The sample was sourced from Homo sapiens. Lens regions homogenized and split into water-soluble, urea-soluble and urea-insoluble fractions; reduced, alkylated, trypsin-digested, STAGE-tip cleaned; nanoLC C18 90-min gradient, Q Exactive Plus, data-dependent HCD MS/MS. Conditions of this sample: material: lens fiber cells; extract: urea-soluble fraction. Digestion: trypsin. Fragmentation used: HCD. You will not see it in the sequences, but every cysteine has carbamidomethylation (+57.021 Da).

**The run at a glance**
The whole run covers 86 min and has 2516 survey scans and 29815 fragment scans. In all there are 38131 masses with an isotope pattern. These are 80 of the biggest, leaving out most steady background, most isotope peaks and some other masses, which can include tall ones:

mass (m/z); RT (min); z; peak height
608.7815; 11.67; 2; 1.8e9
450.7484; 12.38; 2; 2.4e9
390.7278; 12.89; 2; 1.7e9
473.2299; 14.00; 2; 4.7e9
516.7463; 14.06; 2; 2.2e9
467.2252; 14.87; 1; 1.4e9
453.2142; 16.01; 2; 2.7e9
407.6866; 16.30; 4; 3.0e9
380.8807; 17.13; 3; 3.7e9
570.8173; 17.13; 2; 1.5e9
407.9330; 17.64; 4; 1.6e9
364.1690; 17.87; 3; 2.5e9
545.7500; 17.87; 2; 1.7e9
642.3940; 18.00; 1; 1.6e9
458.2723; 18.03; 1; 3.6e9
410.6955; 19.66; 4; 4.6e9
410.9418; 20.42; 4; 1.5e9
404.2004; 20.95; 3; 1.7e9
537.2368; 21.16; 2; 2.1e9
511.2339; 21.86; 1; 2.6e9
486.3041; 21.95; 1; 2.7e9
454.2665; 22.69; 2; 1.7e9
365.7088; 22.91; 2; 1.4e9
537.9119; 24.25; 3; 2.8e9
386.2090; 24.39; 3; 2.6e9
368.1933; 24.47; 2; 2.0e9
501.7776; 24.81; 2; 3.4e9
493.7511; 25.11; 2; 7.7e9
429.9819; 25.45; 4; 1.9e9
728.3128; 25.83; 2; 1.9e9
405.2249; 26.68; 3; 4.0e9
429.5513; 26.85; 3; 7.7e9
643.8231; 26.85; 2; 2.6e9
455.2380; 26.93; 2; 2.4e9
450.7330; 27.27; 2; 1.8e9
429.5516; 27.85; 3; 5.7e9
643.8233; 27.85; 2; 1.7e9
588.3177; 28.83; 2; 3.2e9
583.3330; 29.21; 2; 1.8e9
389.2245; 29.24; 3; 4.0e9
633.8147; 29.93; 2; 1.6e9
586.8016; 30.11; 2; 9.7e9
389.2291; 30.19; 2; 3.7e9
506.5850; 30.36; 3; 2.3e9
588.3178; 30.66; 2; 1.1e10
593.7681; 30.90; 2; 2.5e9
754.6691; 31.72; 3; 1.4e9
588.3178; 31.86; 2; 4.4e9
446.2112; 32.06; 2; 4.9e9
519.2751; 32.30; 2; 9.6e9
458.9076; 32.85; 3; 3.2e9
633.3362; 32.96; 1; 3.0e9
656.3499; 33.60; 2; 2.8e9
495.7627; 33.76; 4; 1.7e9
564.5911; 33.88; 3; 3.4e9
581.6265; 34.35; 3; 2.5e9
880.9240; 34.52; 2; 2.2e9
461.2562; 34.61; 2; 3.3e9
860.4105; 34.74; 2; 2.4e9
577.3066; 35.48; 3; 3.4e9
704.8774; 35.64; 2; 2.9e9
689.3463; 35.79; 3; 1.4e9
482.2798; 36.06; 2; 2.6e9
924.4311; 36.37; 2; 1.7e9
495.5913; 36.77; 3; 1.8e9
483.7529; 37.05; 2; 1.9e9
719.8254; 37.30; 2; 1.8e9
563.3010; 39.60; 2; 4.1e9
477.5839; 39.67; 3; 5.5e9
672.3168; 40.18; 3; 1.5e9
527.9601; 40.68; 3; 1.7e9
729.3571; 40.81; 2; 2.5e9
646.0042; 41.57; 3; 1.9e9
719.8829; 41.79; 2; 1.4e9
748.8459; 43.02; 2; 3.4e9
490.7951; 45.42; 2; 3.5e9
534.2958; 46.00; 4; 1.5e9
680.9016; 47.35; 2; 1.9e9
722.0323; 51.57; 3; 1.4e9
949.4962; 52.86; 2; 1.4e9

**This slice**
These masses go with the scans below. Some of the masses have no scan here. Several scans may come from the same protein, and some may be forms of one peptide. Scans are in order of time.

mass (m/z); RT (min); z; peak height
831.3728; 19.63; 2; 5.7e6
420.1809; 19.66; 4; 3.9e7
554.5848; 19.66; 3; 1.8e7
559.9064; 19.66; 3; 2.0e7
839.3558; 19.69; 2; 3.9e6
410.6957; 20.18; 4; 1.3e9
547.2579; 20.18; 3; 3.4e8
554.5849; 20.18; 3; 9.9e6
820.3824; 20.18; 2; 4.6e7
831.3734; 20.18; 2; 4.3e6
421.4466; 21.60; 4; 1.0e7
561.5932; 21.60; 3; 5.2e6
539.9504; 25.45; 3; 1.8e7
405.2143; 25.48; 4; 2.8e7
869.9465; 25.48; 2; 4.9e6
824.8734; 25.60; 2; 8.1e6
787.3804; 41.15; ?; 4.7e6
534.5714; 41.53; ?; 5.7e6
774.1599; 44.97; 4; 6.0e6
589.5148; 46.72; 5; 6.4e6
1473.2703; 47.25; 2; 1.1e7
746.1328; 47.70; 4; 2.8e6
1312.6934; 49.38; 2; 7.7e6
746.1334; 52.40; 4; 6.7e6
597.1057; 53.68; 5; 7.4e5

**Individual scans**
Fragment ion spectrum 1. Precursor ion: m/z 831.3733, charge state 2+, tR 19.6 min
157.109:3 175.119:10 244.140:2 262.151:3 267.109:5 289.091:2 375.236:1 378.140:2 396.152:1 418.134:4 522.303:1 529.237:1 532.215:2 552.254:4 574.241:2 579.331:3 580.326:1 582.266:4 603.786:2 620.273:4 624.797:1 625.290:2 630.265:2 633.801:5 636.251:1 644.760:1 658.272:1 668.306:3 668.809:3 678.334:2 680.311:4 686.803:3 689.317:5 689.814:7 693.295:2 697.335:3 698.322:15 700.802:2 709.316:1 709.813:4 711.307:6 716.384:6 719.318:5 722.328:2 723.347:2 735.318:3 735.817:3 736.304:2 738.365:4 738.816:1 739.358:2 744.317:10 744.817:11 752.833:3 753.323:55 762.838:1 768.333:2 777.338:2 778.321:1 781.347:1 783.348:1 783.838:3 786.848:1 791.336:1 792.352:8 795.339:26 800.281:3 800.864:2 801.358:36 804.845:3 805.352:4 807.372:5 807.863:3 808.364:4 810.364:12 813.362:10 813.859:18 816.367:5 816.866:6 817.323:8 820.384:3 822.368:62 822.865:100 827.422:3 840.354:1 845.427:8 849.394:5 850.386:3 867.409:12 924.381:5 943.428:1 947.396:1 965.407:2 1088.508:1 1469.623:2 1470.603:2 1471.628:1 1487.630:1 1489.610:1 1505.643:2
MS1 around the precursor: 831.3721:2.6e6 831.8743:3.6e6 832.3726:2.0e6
Likeliest peptide: HEERQDEHGFISR and a sodium ion in place of a proton (+21.982 Da), position not fixed by the fragments
ID confidence: probable, 90%
Interpreted peaks: y1-18 = 157.109, y1 = 175.119, y2-18 = 244.140, y2 = 262.151, b2 = 267.109, int. E(na)H = 289.091, y3 = 375.236, b3-18 = 378.140, b3 = 396.152, y4 = 522.303, int. ERQD = 529.237, b4 = 552.254, y5 = 579.331, y10-18(2+) = 624.797, y10-17(2+) = 625.290, y10(2+) = 633.801, b5 = 680.311, y11-18(2+) = 689.317, y11-17(2+) = 689.814, y11(2+) = 698.322, b11(2+) = 700.802, y6 = 716.384, b12-18(2+) = 735.318, b12-18(2+) isotope = 735.817, b12(2+) = 744.317, b12(2+) isotope = 744.817, y12(2+) = 762.838, b6 = 795.339, p-18(2+) = 822.368, p-17(2+) = 822.865, y7-18 = 849.394, y7-17 = 850.386, y7 = 867.409, y8-17 = 965.407, b12-18 = 1469.623, b12-17 = 1470.603, b12 = 1487.630

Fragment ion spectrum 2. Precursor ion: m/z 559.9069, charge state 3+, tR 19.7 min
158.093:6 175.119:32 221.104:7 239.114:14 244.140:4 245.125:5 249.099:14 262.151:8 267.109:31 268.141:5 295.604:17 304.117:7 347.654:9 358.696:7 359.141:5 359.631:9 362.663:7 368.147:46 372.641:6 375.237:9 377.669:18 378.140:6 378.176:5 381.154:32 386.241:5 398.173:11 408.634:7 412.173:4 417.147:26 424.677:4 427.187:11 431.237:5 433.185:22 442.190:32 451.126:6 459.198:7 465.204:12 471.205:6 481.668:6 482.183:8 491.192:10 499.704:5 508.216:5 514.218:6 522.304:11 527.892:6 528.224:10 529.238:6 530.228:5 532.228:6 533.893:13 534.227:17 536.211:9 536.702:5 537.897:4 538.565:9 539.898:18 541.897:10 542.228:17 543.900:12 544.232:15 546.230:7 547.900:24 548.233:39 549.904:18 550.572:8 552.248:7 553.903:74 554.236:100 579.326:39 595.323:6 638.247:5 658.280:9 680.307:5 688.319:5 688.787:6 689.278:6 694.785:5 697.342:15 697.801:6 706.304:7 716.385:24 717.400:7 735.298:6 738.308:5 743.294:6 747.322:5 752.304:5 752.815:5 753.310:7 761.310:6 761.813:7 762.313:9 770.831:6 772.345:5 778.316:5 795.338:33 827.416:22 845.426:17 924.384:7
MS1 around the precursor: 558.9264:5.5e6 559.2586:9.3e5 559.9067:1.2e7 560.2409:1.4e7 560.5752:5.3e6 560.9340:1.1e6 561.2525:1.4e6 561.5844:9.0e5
Relative to scan 1, this peptide measures about 15.97 Da heavier. The peaks in common include that scan's b5, b6, y1, y2, y3, y4, y5 and y6. Moved by the same mass, divided by the ion's charge: scan 1's b12(2+) to 752.304, y11(2+) to 706.304, y12(2+) to 770.831.
Likeliest peptide: HEERQDEHGFISR, carrying a calcium ion in place of two protons (+37.947 Da) at an undetermined site
ID confidence: probable, 90%
Interpreted peaks: y1-17 = 158.093, y1 = 175.119, a2 = 239.114, y2-18 = 244.140, y2-17 = 245.125, b2-18 = 249.099, y2 = 262.151, b2 = 267.109, y6(2+) = 358.696, y3 = 375.237, b3-18 = 378.140, b6(2+) = 398.173, y7-18(2+) = 433.185, y7(2+) = 442.190, y11(3+) = 471.205, b7(2+) = 481.668, y8-17(2+) = 491.192, y8(2+) = 499.704, y12(3+) = 514.218, y4 = 522.304, int. ERQD = 529.238, b4 = 552.248, p-18(3+) = 553.903, p-17(3+) = 554.236, y5 = 579.326, b5 = 680.307, y11(2+) = 706.304, y6 = 716.385, b12-18(2+) = 743.294, b12(2+) = 752.304, y12-17(2+) = 762.313, y12(2+) = 770.831, b6-17 = 778.316, b6 = 795.338

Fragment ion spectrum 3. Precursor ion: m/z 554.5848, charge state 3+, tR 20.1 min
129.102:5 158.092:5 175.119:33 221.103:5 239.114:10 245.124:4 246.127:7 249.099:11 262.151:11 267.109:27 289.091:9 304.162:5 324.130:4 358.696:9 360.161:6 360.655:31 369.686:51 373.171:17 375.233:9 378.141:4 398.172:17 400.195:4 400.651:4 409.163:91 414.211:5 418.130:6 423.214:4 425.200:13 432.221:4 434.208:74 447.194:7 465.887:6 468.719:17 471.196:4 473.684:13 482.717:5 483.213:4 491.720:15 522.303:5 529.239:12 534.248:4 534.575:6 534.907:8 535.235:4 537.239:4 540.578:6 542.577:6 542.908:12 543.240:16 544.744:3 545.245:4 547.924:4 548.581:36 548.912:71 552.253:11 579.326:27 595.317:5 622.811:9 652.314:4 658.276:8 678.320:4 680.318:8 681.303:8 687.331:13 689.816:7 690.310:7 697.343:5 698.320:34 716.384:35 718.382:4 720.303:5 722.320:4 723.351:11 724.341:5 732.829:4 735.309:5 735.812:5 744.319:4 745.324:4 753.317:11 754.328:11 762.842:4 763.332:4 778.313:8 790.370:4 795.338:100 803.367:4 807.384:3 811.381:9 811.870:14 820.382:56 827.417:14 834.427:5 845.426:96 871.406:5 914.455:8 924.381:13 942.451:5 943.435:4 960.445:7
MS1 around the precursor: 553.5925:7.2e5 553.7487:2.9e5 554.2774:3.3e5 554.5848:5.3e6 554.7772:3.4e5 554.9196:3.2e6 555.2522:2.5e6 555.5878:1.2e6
The same neutral mass as scan 1, at another charge. A modification may sit on another residue here, which would move the fragments between the two sites. Shared peaks include scan 1's y1, y2, y3, y4, y5, y6, y11(2+) and y12(2+).
Likeliest peptide: HEERQDEHGFISR plus a sodium ion in place of a proton (+21.982 Da), site not determined
ID confidence: probable, 90%
Interpreted peaks: y1-17 = 158.092, y1 = 175.119, a2 = 239.114, y2-17 = 245.124, b2-18 = 249.099, y2 = 262.151, b2 = 267.109, int. EHG = 324.130, y6(2+) = 358.696, y3 = 375.233, int. RQD = 400.195, b6-17(2+) = 400.651, b6(2+) = 409.163, y7-18(2+) = 414.211, b3 = 418.130, y7(2+) = 423.214, y11(3+) = 465.887, int. EHGF = 471.196, b7(2+) = 473.684, y4 = 522.303, int. RQDE = 529.239, p-18(3+) = 548.581, p-17(3+) = 548.912, y5 = 579.326, y10(2+) = 622.811, y11-17(2+) = 689.816, y11(2+) = 698.320, y6 = 716.384, b12-18(2+) = 735.309, b12-17(2+) = 735.812, b12(2+) = 744.319, y12-17(2+) = 754.328, y12(2+) = 762.842, y7-18 = 827.417, y7 = 845.426, y8-18 = 942.451, y8-17 = 943.435, y8 = 960.445

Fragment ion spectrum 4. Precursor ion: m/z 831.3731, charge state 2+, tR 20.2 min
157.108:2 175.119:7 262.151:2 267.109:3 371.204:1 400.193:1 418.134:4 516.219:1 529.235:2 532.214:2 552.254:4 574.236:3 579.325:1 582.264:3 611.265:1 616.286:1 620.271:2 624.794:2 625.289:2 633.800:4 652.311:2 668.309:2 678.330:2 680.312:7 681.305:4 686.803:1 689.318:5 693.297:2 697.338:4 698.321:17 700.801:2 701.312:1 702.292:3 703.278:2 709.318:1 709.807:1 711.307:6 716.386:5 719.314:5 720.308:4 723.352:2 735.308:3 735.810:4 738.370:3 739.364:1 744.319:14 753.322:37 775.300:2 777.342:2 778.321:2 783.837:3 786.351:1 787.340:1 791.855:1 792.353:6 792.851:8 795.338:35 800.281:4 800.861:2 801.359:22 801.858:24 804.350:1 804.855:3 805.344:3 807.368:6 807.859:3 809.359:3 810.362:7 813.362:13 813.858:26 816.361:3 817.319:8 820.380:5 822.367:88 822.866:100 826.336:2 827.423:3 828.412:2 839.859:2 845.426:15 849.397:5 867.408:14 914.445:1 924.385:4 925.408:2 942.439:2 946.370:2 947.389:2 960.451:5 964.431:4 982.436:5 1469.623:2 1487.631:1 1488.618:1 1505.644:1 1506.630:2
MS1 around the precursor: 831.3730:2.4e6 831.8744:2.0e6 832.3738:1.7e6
The same precursor as scan 1. A modification may sit on another residue here, which would move the fragments between the two sites. Shared peaks include scan 1's b11(2+), b12, b12(2+), y1, y2, y5, y6 and y11(2+).
Likeliest peptide: HEERQDEHGFISR and a sodium ion in place of a proton (+21.982 Da), position not fixed by the fragments
ID confidence: probable, 90%
Interpreted peaks: y1-18 = 157.108, y1 = 175.119, y2 = 262.151, b2 = 267.109, int. RQD = 400.193, b3 = 418.134, int. RQDE = 529.235, b4 = 574.236, y5 = 579.325, y11-18(2+) = 689.318, y11(2+) = 698.321, b11(2+) = 700.801, b5 = 702.292, y6 = 716.386, b12-18(2+) = 735.308, b12-17(2+) = 735.810, b12(2+) = 744.319, b6 = 817.319, p-18(2+) = 822.367, p-17(2+) = 822.866, y7-18 = 827.423, y7 = 845.426, y8-18 = 942.439, b7 = 946.370, y8 = 960.451, b12-18 = 1469.623, b12 = 1487.631

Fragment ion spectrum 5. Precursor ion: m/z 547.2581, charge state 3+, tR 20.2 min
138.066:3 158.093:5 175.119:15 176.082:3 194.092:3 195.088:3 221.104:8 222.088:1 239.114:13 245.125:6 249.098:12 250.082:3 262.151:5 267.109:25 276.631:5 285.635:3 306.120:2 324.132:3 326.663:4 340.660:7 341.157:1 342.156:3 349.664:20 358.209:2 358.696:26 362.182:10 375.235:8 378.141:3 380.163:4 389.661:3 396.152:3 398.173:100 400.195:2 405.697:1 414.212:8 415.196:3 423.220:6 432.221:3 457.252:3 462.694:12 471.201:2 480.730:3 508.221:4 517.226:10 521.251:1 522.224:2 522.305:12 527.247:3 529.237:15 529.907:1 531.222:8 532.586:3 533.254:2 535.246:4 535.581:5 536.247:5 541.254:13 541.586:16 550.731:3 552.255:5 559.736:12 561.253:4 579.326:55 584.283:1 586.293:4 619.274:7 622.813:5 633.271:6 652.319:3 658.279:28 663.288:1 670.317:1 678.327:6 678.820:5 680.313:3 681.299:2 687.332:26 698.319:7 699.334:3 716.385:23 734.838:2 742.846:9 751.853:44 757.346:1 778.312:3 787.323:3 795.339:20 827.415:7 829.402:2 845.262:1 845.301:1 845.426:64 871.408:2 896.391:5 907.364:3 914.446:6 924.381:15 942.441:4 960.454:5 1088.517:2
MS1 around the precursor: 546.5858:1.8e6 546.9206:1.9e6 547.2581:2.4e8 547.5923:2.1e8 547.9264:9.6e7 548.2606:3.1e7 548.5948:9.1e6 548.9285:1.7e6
Relative to scan 4, the neutral mass is about 21.98 Da lighter. The peaks in common include scan 4's b2, y1, y2, y5, y6, y7 and y8. Moved by the same mass: scan 4's b3 to 396.152, b4 to 552.255, b5 to 680.313, b6 to 795.339, b7 to 924.381.
Likeliest peptide: HEERQDEHGFISR
ID confidence: secure, 99%
Interpreted peaks: y1-17 = 158.093, y1 = 175.119, int. HG = 195.088, a2 = 239.114, y2-17 = 245.125, b2-18 = 249.098, y2 = 262.151, b2 = 267.109, b4(2+) = 276.631, int. EHG-18 = 306.120, int. EHG = 324.132, b5(2+) = 340.660, int. HGF = 342.156, y3-17 = 358.209, y6(2+) = 358.696, y3 = 375.235, b3-18 = 378.141, b6-17(2+) = 389.661, b3 = 396.152, b6(2+) = 398.173, int. RQD = 400.195, y7-18(2+) = 414.212, int. EER = 415.196, y7(2+) = 423.220, b7(2+) = 462.694, int. EHGF = 471.201, y8(2+) = 480.730, b8-18(2+) = 522.224, y4 = 522.305, int. ERQD = 529.237, b8(2+) = 531.222, y9-17(2+) = 536.247, p-18(3+) = 541.254, p-17(3+) = 541.586, b9-18(2+) = 550.731, b4 = 552.255, b9(2+) = 559.736, y5 = 579.326, y10(2+) = 622.813, b10(2+) = 633.271, a5 = 652.319, b5-17 = 663.288, y11-18(2+) = 678.327, y11-17(2+) = 678.820, b5 = 680.313, b11-17(2+) = 681.299, y11(2+) = 687.332, y6 = 716.385, y12-18(2+) = 742.846, y12(2+) = 751.853, b6-17 = 778.312, b6 = 795.339, y7-18 = 827.415, y7 = 845.426, a7 = 896.391, b7-17 = 907.364, b7 = 924.381, y8-18 = 942.441, y8 = 960.454, y9 = 1088.517

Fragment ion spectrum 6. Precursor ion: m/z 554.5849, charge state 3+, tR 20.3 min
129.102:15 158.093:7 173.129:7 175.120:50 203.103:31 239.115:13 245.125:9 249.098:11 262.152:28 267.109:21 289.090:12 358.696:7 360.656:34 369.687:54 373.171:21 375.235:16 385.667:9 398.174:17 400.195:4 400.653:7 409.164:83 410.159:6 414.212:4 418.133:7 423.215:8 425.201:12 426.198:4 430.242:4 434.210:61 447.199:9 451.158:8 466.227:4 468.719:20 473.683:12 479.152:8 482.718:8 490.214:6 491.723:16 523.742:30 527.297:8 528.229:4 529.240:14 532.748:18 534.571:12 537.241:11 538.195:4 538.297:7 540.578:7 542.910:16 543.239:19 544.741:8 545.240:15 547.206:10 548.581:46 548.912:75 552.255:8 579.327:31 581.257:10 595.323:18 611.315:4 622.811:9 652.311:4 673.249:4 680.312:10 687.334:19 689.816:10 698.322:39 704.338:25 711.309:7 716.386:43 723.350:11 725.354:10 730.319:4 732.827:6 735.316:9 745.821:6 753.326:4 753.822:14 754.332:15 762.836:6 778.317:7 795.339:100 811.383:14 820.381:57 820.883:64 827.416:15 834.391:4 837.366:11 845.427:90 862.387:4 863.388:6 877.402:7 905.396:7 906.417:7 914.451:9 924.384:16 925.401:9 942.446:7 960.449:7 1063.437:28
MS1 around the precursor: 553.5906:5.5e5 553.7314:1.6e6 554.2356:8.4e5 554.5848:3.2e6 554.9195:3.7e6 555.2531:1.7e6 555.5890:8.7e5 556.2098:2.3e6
Same precursor as scan 3 and at about the same time. A modification may sit on another residue here, which would move the fragments between the two sites. The peaks in common include scan 3's y3, y5, y6, y6(2+), y7, y7(2+), y11(2+) and y12(2+).
Likeliest peptide: HEERQDEHGFISR with a sodium ion in place of a proton (+21.982 Da) (unlocalised)
ID confidence: probable, 90%
Interpreted peaks: y1-17 = 158.093, y1 = 175.120, a2 = 239.115, y2-17 = 245.125, b2-18 = 249.098, y2 = 262.152, b2 = 267.109, y6(2+) = 358.696, y3 = 375.235, b6-17(2+) = 400.653, b6(2+) = 409.164, y7-18(2+) = 414.212, y7(2+) = 423.215, b7(2+) = 473.683, y8-18(2+) = 482.718, y8(2+) = 491.723, p-18(3+) = 548.581, p-17(3+) = 548.912, b4 = 552.255, y5 = 579.327, b5 = 680.312, y11-17(2+) = 689.816, y11(2+) = 698.322, y6 = 716.386, b12-18(2+) = 735.316, y12-17(2+) = 754.332, y12(2+) = 762.836, y7-18 = 827.416, y7 = 845.427

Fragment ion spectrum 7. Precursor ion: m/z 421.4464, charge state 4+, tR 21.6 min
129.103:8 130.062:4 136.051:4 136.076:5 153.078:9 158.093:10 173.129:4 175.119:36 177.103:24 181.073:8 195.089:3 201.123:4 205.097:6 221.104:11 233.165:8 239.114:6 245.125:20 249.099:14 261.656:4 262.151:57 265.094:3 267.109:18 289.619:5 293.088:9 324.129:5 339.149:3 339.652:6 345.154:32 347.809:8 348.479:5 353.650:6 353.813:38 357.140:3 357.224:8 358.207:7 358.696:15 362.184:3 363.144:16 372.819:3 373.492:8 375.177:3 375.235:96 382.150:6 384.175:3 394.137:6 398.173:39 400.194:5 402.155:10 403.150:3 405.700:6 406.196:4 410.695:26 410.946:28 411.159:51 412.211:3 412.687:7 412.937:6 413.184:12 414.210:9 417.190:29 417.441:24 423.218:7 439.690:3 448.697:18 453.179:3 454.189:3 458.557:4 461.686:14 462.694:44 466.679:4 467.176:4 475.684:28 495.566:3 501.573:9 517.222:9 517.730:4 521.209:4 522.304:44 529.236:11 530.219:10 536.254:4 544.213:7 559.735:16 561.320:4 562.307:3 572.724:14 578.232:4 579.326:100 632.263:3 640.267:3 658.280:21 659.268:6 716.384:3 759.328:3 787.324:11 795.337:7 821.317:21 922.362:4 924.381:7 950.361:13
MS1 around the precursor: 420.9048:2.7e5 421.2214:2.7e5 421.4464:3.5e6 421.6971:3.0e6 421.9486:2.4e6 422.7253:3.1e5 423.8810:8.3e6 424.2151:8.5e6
Likeliest peptide: (carb)-HEERQDEHGFISR
ID confidence: uncertain, 45%
Interpreted peaks: a1 = 153.078, y1-17 = 158.093, int. IS-28 = 173.129, y1 = 175.119, int. GF-28 = 177.103, b1 = 181.073, int. HG = 195.089, int. IS = 201.123, int. GF = 205.097, int. EH-28 = 239.114, y2-17 = 245.125, int. EH-18 = 249.099, y4(2+) = 261.656, y2 = 262.151, int. EH = 267.109, b4-17(2+) = 289.619, int. EHG = 324.129, b5-17(2+) = 353.650, y3-18 = 357.224, y3-17 = 358.207, y6(2+) = 358.696, y3 = 375.235, int. RQD = 400.194, a3 = 411.159, y7-18(2+) = 414.210, p-17(4+) = 417.190, p-17(4+) isotope = 417.441, y7(2+) = 423.218, y11(3+) = 458.557, b7-17(2+) = 475.684, y12(3+) = 501.573, y4 = 522.304, int. ERQD = 529.236, b8-17(2+) = 544.213, y5-18 = 561.320, b9-17(2+) = 572.724, b4-17 = 578.232, y5 = 579.326, y6 = 716.384, b6-17 = 821.317, b7-17 = 950.361

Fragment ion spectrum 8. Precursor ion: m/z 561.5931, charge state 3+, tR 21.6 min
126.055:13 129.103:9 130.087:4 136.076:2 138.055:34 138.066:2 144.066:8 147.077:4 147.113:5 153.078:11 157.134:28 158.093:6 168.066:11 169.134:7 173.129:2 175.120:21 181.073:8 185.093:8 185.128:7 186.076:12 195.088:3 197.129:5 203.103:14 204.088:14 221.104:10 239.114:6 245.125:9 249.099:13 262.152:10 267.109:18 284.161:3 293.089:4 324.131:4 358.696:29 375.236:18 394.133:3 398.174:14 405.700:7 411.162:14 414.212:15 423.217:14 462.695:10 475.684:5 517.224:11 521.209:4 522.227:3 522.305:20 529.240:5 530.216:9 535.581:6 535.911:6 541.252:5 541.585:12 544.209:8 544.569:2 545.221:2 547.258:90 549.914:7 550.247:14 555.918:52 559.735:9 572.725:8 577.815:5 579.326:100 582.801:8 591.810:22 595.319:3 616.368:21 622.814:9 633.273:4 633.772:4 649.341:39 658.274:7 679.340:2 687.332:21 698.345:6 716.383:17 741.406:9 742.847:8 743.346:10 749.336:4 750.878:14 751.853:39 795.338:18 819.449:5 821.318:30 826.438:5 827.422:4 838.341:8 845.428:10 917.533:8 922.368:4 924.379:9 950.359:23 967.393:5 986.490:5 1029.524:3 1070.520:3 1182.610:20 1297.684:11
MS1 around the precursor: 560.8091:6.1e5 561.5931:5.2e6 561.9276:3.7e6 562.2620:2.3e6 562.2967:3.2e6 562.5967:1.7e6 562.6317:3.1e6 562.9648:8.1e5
Relative to scan 5, this peptide measures about 43.01 Da heavier. The peaks in common include scan 5's y5, y6, y6(2+), y7, y7(2+), y10(2+), y11(2+) and y12(2+). Shifted by that mass: that scan's b6 to 838.341, b7 to 967.393.
Likeliest peptide: (carb)-HEERQDEHGFISR
ID confidence: favoured, 80%
Interpreted peaks: a1 = 153.078, y1-17 = 158.093, y1 = 175.120, b1 = 181.073, int. HG = 195.088, int. EH-28 = 239.114, y2-17 = 245.125, int. EH-18 = 249.099, y2 = 262.152, int. EH = 267.109, int. EHG = 324.131, y6(2+) = 358.696, y3 = 375.236, a3 = 411.162, y7-18(2+) = 414.212, y7(2+) = 423.217, b7-17(2+) = 475.684, y4 = 522.305, int. ERQD = 529.240, b8-17(2+) = 544.209, p-17(3+) = 555.918, b9-17(2+) = 572.725, y5 = 579.326, y10(2+) = 622.814, y11(2+) = 687.332, y6 = 716.383, y12-18(2+) = 742.847, y12-17(2+) = 743.346, y12(2+) = 751.853, b6-17 = 821.318, y7-18 = 827.422, b6 = 838.341, y7 = 845.428, b7-17 = 950.359, b7 = 967.393

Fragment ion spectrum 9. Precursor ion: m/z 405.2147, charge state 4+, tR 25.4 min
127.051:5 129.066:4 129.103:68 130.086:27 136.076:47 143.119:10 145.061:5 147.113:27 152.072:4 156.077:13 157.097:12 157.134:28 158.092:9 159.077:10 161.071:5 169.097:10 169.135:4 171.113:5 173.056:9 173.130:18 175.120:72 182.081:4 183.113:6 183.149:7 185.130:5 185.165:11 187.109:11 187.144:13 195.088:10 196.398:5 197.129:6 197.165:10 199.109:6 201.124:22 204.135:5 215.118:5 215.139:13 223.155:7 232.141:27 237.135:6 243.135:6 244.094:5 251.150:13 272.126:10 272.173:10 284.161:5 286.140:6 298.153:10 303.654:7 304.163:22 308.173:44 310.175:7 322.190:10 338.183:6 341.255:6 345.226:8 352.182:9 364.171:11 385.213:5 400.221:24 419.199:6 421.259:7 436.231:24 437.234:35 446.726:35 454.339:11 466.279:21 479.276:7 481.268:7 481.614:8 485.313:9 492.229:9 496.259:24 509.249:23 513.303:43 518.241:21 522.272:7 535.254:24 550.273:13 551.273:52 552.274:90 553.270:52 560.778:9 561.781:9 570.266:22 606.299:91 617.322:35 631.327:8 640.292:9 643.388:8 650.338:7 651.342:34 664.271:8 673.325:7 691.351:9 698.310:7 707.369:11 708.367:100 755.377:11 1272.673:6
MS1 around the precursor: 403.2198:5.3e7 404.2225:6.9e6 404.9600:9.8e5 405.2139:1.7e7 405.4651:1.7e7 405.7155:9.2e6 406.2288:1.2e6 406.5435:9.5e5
Likeliest peptide: LGDVIEVHGKHEER
ID confidence: secure, 99%
Interpreted peaks: a2 = 143.119, y1-17 = 158.092, b2 = 171.113, y1 = 175.120, int. GDV = 272.126, b3 = 286.140, y7(3+) = 298.153, y2 = 304.163, b4 = 385.213, y7(2+) = 446.726, y8(2+) = 496.259, y9-17(2+) = 552.274, y9(2+) = 560.778, y4 = 570.266, y10(2+) = 617.322, y6 = 755.377

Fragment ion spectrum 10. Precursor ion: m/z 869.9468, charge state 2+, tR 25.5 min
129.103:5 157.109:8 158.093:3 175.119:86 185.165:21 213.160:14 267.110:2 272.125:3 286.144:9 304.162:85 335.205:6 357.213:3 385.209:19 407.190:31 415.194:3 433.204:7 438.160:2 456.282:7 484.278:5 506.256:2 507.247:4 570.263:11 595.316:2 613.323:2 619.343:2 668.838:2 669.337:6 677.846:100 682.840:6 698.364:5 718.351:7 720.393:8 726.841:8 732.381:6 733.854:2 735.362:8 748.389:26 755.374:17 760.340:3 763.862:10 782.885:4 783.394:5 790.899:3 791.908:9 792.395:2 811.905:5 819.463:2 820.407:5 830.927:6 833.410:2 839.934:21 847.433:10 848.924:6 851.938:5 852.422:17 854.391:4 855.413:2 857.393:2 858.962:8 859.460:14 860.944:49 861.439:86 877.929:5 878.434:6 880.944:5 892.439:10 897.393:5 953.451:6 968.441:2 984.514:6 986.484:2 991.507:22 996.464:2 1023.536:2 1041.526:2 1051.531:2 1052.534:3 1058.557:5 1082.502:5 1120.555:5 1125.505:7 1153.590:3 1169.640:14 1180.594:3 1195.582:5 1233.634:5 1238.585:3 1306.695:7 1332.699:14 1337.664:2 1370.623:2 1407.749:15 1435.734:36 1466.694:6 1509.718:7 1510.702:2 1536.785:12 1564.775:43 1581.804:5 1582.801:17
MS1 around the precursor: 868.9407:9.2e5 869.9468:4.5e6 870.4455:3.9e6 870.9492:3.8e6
Compared with scan 9, this peptide measures about 121.05 Da heavier. The two peak together, so the shorter may have broken off the longer in the ion source. The peaks in common include that scan's y1, y2, y4 and y6. Moved by the same mass: scan 9's b3 to 407.190 (b4 here), b4 to 506.256 (b5 here).
Likeliest peptide: VLGDVIEVHGKHEER, carrying a sodium ion in place of a proton (+21.982 Da) at an undetermined site
ID confidence: probable, 90%
Interpreted peaks: y1-18 = 157.109, y1-17 = 158.093, y1 = 175.119, a2 = 185.165, b2 = 213.160, int. HE = 267.110, y2 = 304.162, b4 = 407.190, y3-18 = 415.194, y3 = 433.204, b5 = 506.256, y4 = 570.263, b6 = 619.343, y5 = 698.364, a7 = 720.393, y12-17(2+) = 726.841, y12(2+) = 735.362, b7 = 748.389, y6 = 755.374, y13(2+) = 763.862, b14(2+) = 782.885, b14(2+) isotope = 783.394, y14-17(2+) = 811.905, y14(2+) = 820.407, p-18(2+) = 860.944, p-17(2+) = 861.439, y7 = 892.439, b9 = 984.514, y8 = 991.507, b10-18 = 1023.536, b10 = 1041.526, y9 = 1120.555, b11 = 1169.640, y10 = 1233.634, b12 = 1306.695, y11 = 1332.699, b13 = 1435.734, y13-17 = 1509.718, a14 = 1536.785, b14 = 1564.775

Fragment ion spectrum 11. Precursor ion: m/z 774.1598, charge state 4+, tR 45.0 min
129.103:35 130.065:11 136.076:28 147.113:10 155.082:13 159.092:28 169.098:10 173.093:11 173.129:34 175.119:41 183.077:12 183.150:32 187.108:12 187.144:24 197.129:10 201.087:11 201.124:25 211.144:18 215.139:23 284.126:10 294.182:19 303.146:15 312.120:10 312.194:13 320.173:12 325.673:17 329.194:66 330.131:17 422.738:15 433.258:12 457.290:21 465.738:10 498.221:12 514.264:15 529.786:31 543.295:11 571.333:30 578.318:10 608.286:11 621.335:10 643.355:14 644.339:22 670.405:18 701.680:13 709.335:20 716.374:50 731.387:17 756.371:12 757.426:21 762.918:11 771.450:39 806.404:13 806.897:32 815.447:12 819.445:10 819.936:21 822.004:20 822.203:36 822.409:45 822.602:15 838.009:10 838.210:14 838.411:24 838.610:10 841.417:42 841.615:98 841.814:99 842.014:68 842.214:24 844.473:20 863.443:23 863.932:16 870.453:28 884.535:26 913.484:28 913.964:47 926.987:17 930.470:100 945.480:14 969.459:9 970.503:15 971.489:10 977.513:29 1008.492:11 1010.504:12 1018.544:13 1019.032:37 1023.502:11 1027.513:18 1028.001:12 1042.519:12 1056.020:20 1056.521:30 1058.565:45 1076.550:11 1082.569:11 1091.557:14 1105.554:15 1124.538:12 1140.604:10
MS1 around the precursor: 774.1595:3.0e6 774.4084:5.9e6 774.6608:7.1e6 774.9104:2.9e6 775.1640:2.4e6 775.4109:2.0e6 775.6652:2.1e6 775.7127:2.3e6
Likeliest peptide: YRIPADVDPLTITSSLSSDGVLTVNGPRK, carrying a sodium ion in place of a proton (+21.982 Da) at an undetermined site
ID confidence: probable, 90%
Interpreted peaks: y1-18 = 129.103, Y immonium = 136.076, y1 = 147.113, int. PAD = 284.126, int. PLT-18 = 294.182, b2-17 = 303.146, int. PLT = 312.194, b2 = 320.173, int. DVD = 330.131, b3 = 433.258, y4 = 457.290, b8(2+) = 465.738, int. PADVD = 498.221, b9(2+) = 514.264, y5 = 571.333, b11(2+) = 621.335, y6 = 670.405, b6 = 716.374, b14-18(2+) = 762.918, y7 = 771.450, b7 = 815.447, y16(2+) = 819.936, y17(2+) = 870.453, y8 = 884.535, y18(2+) = 926.987, b8 = 930.470, y19(2+) = 977.513, b9-17 = 1010.504, b9 = 1027.513, b20(2+) = 1056.020, b20(2+) isotope = 1056.521, y21(2+) = 1082.569, b21(2+) = 1105.554, b10 = 1140.604

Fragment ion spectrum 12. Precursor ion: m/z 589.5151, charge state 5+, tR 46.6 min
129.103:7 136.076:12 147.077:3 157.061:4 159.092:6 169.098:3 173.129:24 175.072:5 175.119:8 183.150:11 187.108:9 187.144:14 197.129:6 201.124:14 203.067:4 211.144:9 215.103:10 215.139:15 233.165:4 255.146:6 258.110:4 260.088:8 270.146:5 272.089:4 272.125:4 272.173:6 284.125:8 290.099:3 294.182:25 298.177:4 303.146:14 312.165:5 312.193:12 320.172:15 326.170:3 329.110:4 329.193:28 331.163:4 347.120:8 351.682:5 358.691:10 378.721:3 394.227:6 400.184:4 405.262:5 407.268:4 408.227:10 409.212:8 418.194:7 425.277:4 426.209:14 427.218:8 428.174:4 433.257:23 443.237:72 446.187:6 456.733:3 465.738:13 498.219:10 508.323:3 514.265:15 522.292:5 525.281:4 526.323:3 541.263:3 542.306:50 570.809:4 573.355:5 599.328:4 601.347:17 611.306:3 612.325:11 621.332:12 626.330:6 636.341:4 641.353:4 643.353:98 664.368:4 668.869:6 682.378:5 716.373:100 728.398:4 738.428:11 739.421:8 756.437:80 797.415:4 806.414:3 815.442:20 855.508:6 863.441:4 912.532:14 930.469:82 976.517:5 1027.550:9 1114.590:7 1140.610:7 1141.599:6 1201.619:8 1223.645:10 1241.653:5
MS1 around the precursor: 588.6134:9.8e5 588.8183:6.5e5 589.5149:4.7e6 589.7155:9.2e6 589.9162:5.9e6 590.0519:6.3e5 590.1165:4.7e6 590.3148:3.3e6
Against scan 11, this peptide measures about 150.07 Da lighter. Recurring here: scan 11's b3, b6, b7, b8, b8(2+), b9(2+), b10 and b11(2+).
Likeliest peptide: YRIPADVDPLTITSSLSSDGVLTVNGPR
ID confidence: secure, 99%
Interpreted peaks: Y immonium = 136.076, int. SS-28 = 147.077, int. SS-18 = 157.061, int. PA = 169.098, int. SL-28 = 173.129, int. SS = 175.072, y1 = 175.119, int. IP-28 = 183.150, int. DV-28 = 187.108, int. LT-28 = 187.144, int. LT-18 = 197.129, int. SL = 201.124, int. SD = 203.067, int. IP = 211.144, int. DV = 215.103, int. LT = 215.139, y2-17 = 255.146, int. SDG = 260.088, int. SSD-18 = 272.089, int. DGV = 272.125, y2 = 272.173, int. PAD = 284.125, int. SSD = 290.099, int. PLT-18 = 294.182, b2-17 = 303.146, y3-17 = 312.165, int. PLT = 312.193, b2 = 320.172, int. DPL = 326.170, y3 = 329.193, int. SSDG = 347.120, b6(2+) = 358.691, y7(2+) = 378.721, a3 = 405.262, b7(2+) = 408.227, int. PLTI = 425.277, y4-17 = 426.209, int. DPLT = 427.218, b3 = 433.257, y4 = 443.237, b8-18(2+) = 456.733, b8(2+) = 465.738, int. PADVD = 498.219, b9(2+) = 514.265, y5-17 = 525.281, int. PLTIT = 526.323, y5 = 542.306, b10(2+) = 570.809, a5 = 573.355, b5 = 601.347, b11-18(2+) = 612.325, b11(2+) = 621.332, y6-17 = 626.330, y6 = 643.353, b12-18(2+) = 668.869, b6 = 716.373, b13(2+) = 728.398, y7-18 = 738.428, y7 = 756.437, b7 = 815.442, y8 = 855.508, y9 = 912.532, b8 = 930.469, y10 = 1027.550, y11 = 1114.590, b10 = 1140.610, y12 = 1201.619, b11-18 = 1223.645, b11 = 1241.653

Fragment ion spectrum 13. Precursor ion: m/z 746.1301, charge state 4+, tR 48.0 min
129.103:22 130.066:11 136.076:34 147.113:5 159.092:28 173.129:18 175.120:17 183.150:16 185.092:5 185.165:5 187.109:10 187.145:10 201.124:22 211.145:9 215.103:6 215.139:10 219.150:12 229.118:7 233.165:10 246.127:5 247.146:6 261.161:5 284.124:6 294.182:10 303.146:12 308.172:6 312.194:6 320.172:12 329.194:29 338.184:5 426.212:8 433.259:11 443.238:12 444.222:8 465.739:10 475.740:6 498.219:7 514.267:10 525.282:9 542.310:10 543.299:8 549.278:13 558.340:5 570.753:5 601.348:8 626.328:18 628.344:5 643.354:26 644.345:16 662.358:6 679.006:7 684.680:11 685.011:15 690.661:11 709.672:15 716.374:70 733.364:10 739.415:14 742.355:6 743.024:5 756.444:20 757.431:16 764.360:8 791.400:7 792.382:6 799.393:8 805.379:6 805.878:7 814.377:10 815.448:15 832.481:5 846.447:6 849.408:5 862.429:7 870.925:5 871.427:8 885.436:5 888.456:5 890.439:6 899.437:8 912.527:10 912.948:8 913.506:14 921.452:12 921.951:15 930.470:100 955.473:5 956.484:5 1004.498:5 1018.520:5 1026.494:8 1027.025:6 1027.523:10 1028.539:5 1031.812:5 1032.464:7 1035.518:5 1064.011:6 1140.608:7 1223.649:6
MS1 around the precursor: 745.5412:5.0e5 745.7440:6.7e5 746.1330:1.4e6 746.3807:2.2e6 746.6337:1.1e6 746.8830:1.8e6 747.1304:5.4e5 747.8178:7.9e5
Against scan 12, the neutral mass is about 37.95 Da heavier. Shared peaks include scan 12's b10, y1, y3, y4, y5, y6, y7 and y9.
Likeliest peptide: YRIPADVDPLTITSSLSSDGVLTVNGPR and a potassium ion in place of a proton (+37.956 Da), position not fixed by the fragments
ID confidence: probable, 90%
Interpreted peaks: Y immonium = 136.076, int. SL-28 = 173.129, y1 = 175.120, int. IP-28 = 183.150, int. DV-28 = 187.109, int. LT-28 = 187.145, int. SL = 201.124, int. IP = 211.145, int. DV = 215.103, int. LT = 215.139, int. PAD = 284.124, int. PLT-18 = 294.182, b2-17 = 303.146, int. PLT = 312.194, b2 = 320.172, y3 = 329.194, y4-17 = 426.212, b3 = 433.259, y4 = 443.238, b8(2+) = 465.739, int. PADVD = 498.219, b9(2+) = 514.267, y5-17 = 525.282, y5 = 542.310, b5 = 601.348, y6-17 = 626.328, y6 = 643.354, b6 = 716.374, y7-17 = 739.415, y7 = 756.444, y16-18(2+) = 805.379, y16-17(2+) = 805.878, b7 = 815.448, y17-17(2+) = 862.429, y17(2+) = 870.925, y17(2+) isotope = 871.427, y9 = 912.527, y18-17(2+) = 912.948, y18(2+) = 921.452, y18(2+) isotope = 921.951, b8 = 930.470, b19-18(2+) = 1026.494, b9 = 1027.523, b20(2+) = 1064.011, b10 = 1140.608, b11-18 = 1223.649

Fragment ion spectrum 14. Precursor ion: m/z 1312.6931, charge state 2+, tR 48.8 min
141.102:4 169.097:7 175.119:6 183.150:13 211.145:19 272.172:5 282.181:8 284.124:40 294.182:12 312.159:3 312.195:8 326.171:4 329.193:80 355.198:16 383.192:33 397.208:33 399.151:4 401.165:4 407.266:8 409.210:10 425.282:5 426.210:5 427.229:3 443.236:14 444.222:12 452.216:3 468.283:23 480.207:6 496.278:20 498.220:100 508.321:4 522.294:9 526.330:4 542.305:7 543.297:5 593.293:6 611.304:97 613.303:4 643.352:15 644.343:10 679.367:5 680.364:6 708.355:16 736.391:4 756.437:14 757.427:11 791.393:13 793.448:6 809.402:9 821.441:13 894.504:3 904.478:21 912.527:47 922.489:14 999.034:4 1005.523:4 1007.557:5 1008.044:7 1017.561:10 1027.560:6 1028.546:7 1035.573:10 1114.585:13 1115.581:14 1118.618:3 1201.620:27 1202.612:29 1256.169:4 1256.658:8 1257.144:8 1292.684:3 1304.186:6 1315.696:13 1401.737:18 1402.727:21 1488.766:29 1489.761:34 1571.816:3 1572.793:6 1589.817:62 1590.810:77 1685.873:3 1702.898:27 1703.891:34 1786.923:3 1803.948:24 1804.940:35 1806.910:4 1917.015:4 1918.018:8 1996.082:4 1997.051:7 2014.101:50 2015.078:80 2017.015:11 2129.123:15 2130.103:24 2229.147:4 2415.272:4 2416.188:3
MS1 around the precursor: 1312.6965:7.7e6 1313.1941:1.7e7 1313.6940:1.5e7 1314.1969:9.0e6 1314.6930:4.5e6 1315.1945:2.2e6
Against scan 12, the neutral mass is about 319.17 Da lighter. The peaks in common include scan 12's y4, y5, y6, y7, y9, y10, y11 and y12. Shifted by that mass: scan 12's b5 to 282.181 (b3 here), b6 to 397.208 (b4 here), b7 to 496.278 (b5 here), b8 to 611.304 (b6 here), b10 to 821.441 (b8 here).
Likeliest peptide: IPADVDPLTITSSLSSDGVLTVNGPR
ID confidence: secure, 99%
Interpreted peaks: int. PA-28 = 141.102, int. PA = 169.097, y1 = 175.119, a2 = 183.150, b2 = 211.145, y2 = 272.172, b3 = 282.181, int. PAD = 284.124, int. DPL = 326.171, y3 = 329.193, int. PADV = 383.192, b4 = 397.208, int. ADVD = 401.165, y4-17 = 426.210, y4 = 443.236, a5 = 468.283, b5 = 496.278, int. PADVD = 498.220, y5 = 542.305, b6-18 = 593.293, b6 = 611.304, y6 = 643.352, a7 = 680.364, b7 = 708.355, y7 = 756.437, a8 = 793.448, b8 = 821.441, b9-18 = 904.478, y9 = 912.527, b9 = 922.489, y20-17(2+) = 999.034, b10-18 = 1017.561, y10 = 1027.560, b10 = 1035.573, y11 = 1114.585, y11 isotope = 1115.581, b11-18 = 1118.618, y12 = 1201.620, b13-18 = 1292.684, p-17(2+) = 1304.186, y14 = 1401.737, y15 = 1488.766, y15 isotope = 1489.761, y16-18 = 1571.816, y16-17 = 1572.793, y16 = 1589.817, y16 isotope = 1590.810, y17-17 = 1685.873, y17 = 1702.898, y17 isotope = 1703.891, y18-17 = 1786.923, y18 = 1803.948, y18 isotope = 1804.940, y19 = 1917.015, y19 isotope = 1918.018, y20-18 = 1996.082, y20-17 = 1997.051, y21 = 2129.123

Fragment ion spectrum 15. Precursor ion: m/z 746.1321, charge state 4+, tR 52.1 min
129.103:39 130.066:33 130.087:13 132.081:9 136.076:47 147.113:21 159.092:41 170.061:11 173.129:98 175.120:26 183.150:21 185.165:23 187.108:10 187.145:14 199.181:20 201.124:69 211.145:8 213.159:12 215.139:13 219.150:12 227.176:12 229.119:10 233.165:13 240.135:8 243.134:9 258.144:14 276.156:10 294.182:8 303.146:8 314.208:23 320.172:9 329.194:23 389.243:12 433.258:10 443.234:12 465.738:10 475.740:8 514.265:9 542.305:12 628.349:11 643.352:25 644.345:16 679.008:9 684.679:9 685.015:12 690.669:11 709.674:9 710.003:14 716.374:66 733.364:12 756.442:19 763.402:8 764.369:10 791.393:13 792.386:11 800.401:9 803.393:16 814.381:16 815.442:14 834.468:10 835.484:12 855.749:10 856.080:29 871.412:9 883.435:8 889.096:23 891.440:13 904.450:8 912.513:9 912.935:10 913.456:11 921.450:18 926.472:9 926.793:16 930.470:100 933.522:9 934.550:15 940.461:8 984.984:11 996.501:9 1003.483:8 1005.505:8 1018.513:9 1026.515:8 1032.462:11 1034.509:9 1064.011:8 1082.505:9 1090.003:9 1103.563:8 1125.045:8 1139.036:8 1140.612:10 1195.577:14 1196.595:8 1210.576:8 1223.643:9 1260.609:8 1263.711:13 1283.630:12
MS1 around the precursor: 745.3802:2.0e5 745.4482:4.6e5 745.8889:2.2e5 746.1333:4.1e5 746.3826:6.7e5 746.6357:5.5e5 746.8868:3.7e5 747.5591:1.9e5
The same precursor as scan 13, but 4 min later. Recurring here: that scan's b20(2+), y1, y3, y4, y5, y6, y7 and y18(2+).
Likeliest peptide: YRIPADVDPLTITSSLSSDGVLTVNGPR with a potassium ion in place of a proton (+37.956 Da); the site is not settled
ID confidence: probable, 90%
Interpreted peaks: Y immonium = 136.076, y1 = 175.120, b2-17 = 303.146, int. VLT = 314.208, b2 = 320.172, y3 = 329.194, b3 = 433.258, y4 = 443.234, b8(2+) = 465.738, b9(2+) = 514.265, y5 = 542.305, y6 = 643.352, b6 = 716.374, y7 = 756.442, b14-17(2+) = 763.402, y16(2+) = 814.381, b7 = 815.442, y18-17(2+) = 912.935, b8-17 = 913.456, y18(2+) = 921.450, b8 = 930.470, y20(2+) = 1026.515, b20(2+) = 1064.011, y22-17(2+) = 1125.045, b10 = 1140.612, b11-18 = 1223.643

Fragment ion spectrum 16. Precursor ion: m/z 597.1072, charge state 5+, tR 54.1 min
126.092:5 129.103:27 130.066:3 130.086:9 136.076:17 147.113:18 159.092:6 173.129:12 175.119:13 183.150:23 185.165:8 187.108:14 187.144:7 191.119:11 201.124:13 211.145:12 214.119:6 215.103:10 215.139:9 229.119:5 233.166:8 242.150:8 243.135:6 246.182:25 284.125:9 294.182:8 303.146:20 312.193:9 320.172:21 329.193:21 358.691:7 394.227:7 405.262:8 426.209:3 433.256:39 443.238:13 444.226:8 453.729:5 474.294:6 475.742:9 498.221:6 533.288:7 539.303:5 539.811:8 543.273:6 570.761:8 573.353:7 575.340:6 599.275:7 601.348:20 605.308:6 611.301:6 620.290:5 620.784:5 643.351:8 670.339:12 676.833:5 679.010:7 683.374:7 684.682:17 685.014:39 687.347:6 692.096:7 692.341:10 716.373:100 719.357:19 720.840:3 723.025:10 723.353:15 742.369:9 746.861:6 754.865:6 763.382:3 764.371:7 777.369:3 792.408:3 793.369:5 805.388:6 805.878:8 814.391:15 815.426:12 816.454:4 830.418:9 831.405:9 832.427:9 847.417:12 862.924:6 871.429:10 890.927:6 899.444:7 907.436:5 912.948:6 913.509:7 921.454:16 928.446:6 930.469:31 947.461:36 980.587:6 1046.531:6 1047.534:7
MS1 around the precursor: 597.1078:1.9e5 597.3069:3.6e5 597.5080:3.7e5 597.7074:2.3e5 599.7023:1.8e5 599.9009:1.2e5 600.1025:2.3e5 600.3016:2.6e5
Same neutral mass as scan 15, at another charge, but 2 min later. Shared peaks include that scan's b6, b8, y1, y3, y4, y6, y16(2+) and y18(2+).
Likeliest peptide: YRIPADVDPLTITSSLSSDGVLTVNGPR plus a potassium ion in place of a proton (+37.956 Da), site not determined
ID confidence: probable, 90%
Interpreted peaks: Y immonium = 136.076, y1 = 175.119, int. PAD = 284.125, int. PLT-18 = 294.182, b2-17 = 303.146, int. PLT = 312.193, b2 = 320.172, y3 = 329.193, b6(2+) = 358.691, a3 = 405.262, y4-17 = 426.209, b3 = 433.256, y4 = 443.238, int. PADVD = 498.221, a5 = 573.353, b5 = 601.348, y12(2+) = 620.290, y6 = 643.351, y13(2+) = 676.833, b6 = 716.373, y15-18(2+) = 754.865, y16-18(2+) = 805.388, y16-17(2+) = 805.878, y16(2+) = 814.391, y18-17(2+) = 912.948, y18(2+) = 921.454, b8 = 930.469

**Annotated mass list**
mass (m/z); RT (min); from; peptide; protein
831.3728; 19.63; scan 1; HEERQDEHGFISR + a sodium ion in place of a proton (+21.982 Da) (site open); CRYAB
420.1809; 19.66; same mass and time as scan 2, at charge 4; HEERQDEHGFISR with a calcium ion in place of two protons (+37.947 Da); the site is not settled; CRYAB
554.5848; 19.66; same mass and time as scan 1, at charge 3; HEERQDEHGFISR with a sodium ion in place of a proton (+21.982 Da) (unlocalised); CRYAB
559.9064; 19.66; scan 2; HEERQDEHGFISR plus a calcium ion in place of two protons (+37.947 Da), site not determined; CRYAB
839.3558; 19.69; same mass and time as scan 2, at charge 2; HEERQDEHGFISR with a calcium ion in place of two protons (+37.947 Da); the site is not settled; CRYAB
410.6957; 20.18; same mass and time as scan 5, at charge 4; HEERQDEHGFISR; CRYAB
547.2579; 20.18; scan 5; HEERQDEHGFISR; CRYAB
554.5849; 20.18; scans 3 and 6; HEERQDEHGFISR with a sodium ion in place of a proton (+21.982 Da) (unlocalised); CRYAB
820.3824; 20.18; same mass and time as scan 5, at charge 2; HEERQDEHGFISR; CRYAB
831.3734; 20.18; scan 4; HEERQDEHGFISR plus a sodium ion in place of a proton (+21.982 Da), site not determined; CRYAB
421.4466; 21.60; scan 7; (carb)-HEERQDEHGFISR (only a guess); CRYAB, if the peptide is right
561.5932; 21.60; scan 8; (carb)-HEERQDEHGFISR (uncertain); CRYAB, if the peptide is right
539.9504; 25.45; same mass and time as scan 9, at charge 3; LGDVIEVHGKHEER; CRYAB
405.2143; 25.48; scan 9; LGDVIEVHGKHEER; CRYAB
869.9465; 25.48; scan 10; VLGDVIEVHGKHEER with a sodium ion in place of a proton (+21.982 Da) (unlocalised); CRYAB
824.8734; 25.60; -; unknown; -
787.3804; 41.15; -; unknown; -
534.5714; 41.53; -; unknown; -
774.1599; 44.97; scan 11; YRIPADVDPLTITSSLSSDGVLTVNGPRK plus a sodium ion in place of a proton (+21.982 Da), site not determined; CRYAB
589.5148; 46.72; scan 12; YRIPADVDPLTITSSLSSDGVLTVNGPR; CRYAB
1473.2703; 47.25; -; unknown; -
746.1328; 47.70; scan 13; YRIPADVDPLTITSSLSSDGVLTVNGPR and a potassium ion in place of a proton (+37.956 Da), position not fixed by the fragments; CRYAB
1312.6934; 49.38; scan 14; IPADVDPLTITSSLSSDGVLTVNGPR; CRYAB
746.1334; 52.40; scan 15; YRIPADVDPLTITSSLSSDGVLTVNGPR and a potassium ion in place of a proton (+37.956 Da), position not fixed by the fragments; CRYAB
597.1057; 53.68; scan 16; YRIPADVDPLTITSSLSSDGVLTVNGPR and a potassium ion in place of a proton (+37.956 Da), position not fixed by the fragments; CRYAB

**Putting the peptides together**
- Scans 1, 2, 3, 4, 5, 6, 9, 10, 11, 12, 13, 14, 15 and 16: 6 peptides of Alpha-crystallin B chain (CRYAB, P02511). These scans cover residues 93-116 and 122-150 of its 175 residues. Scans 7 and 8 may belong here too.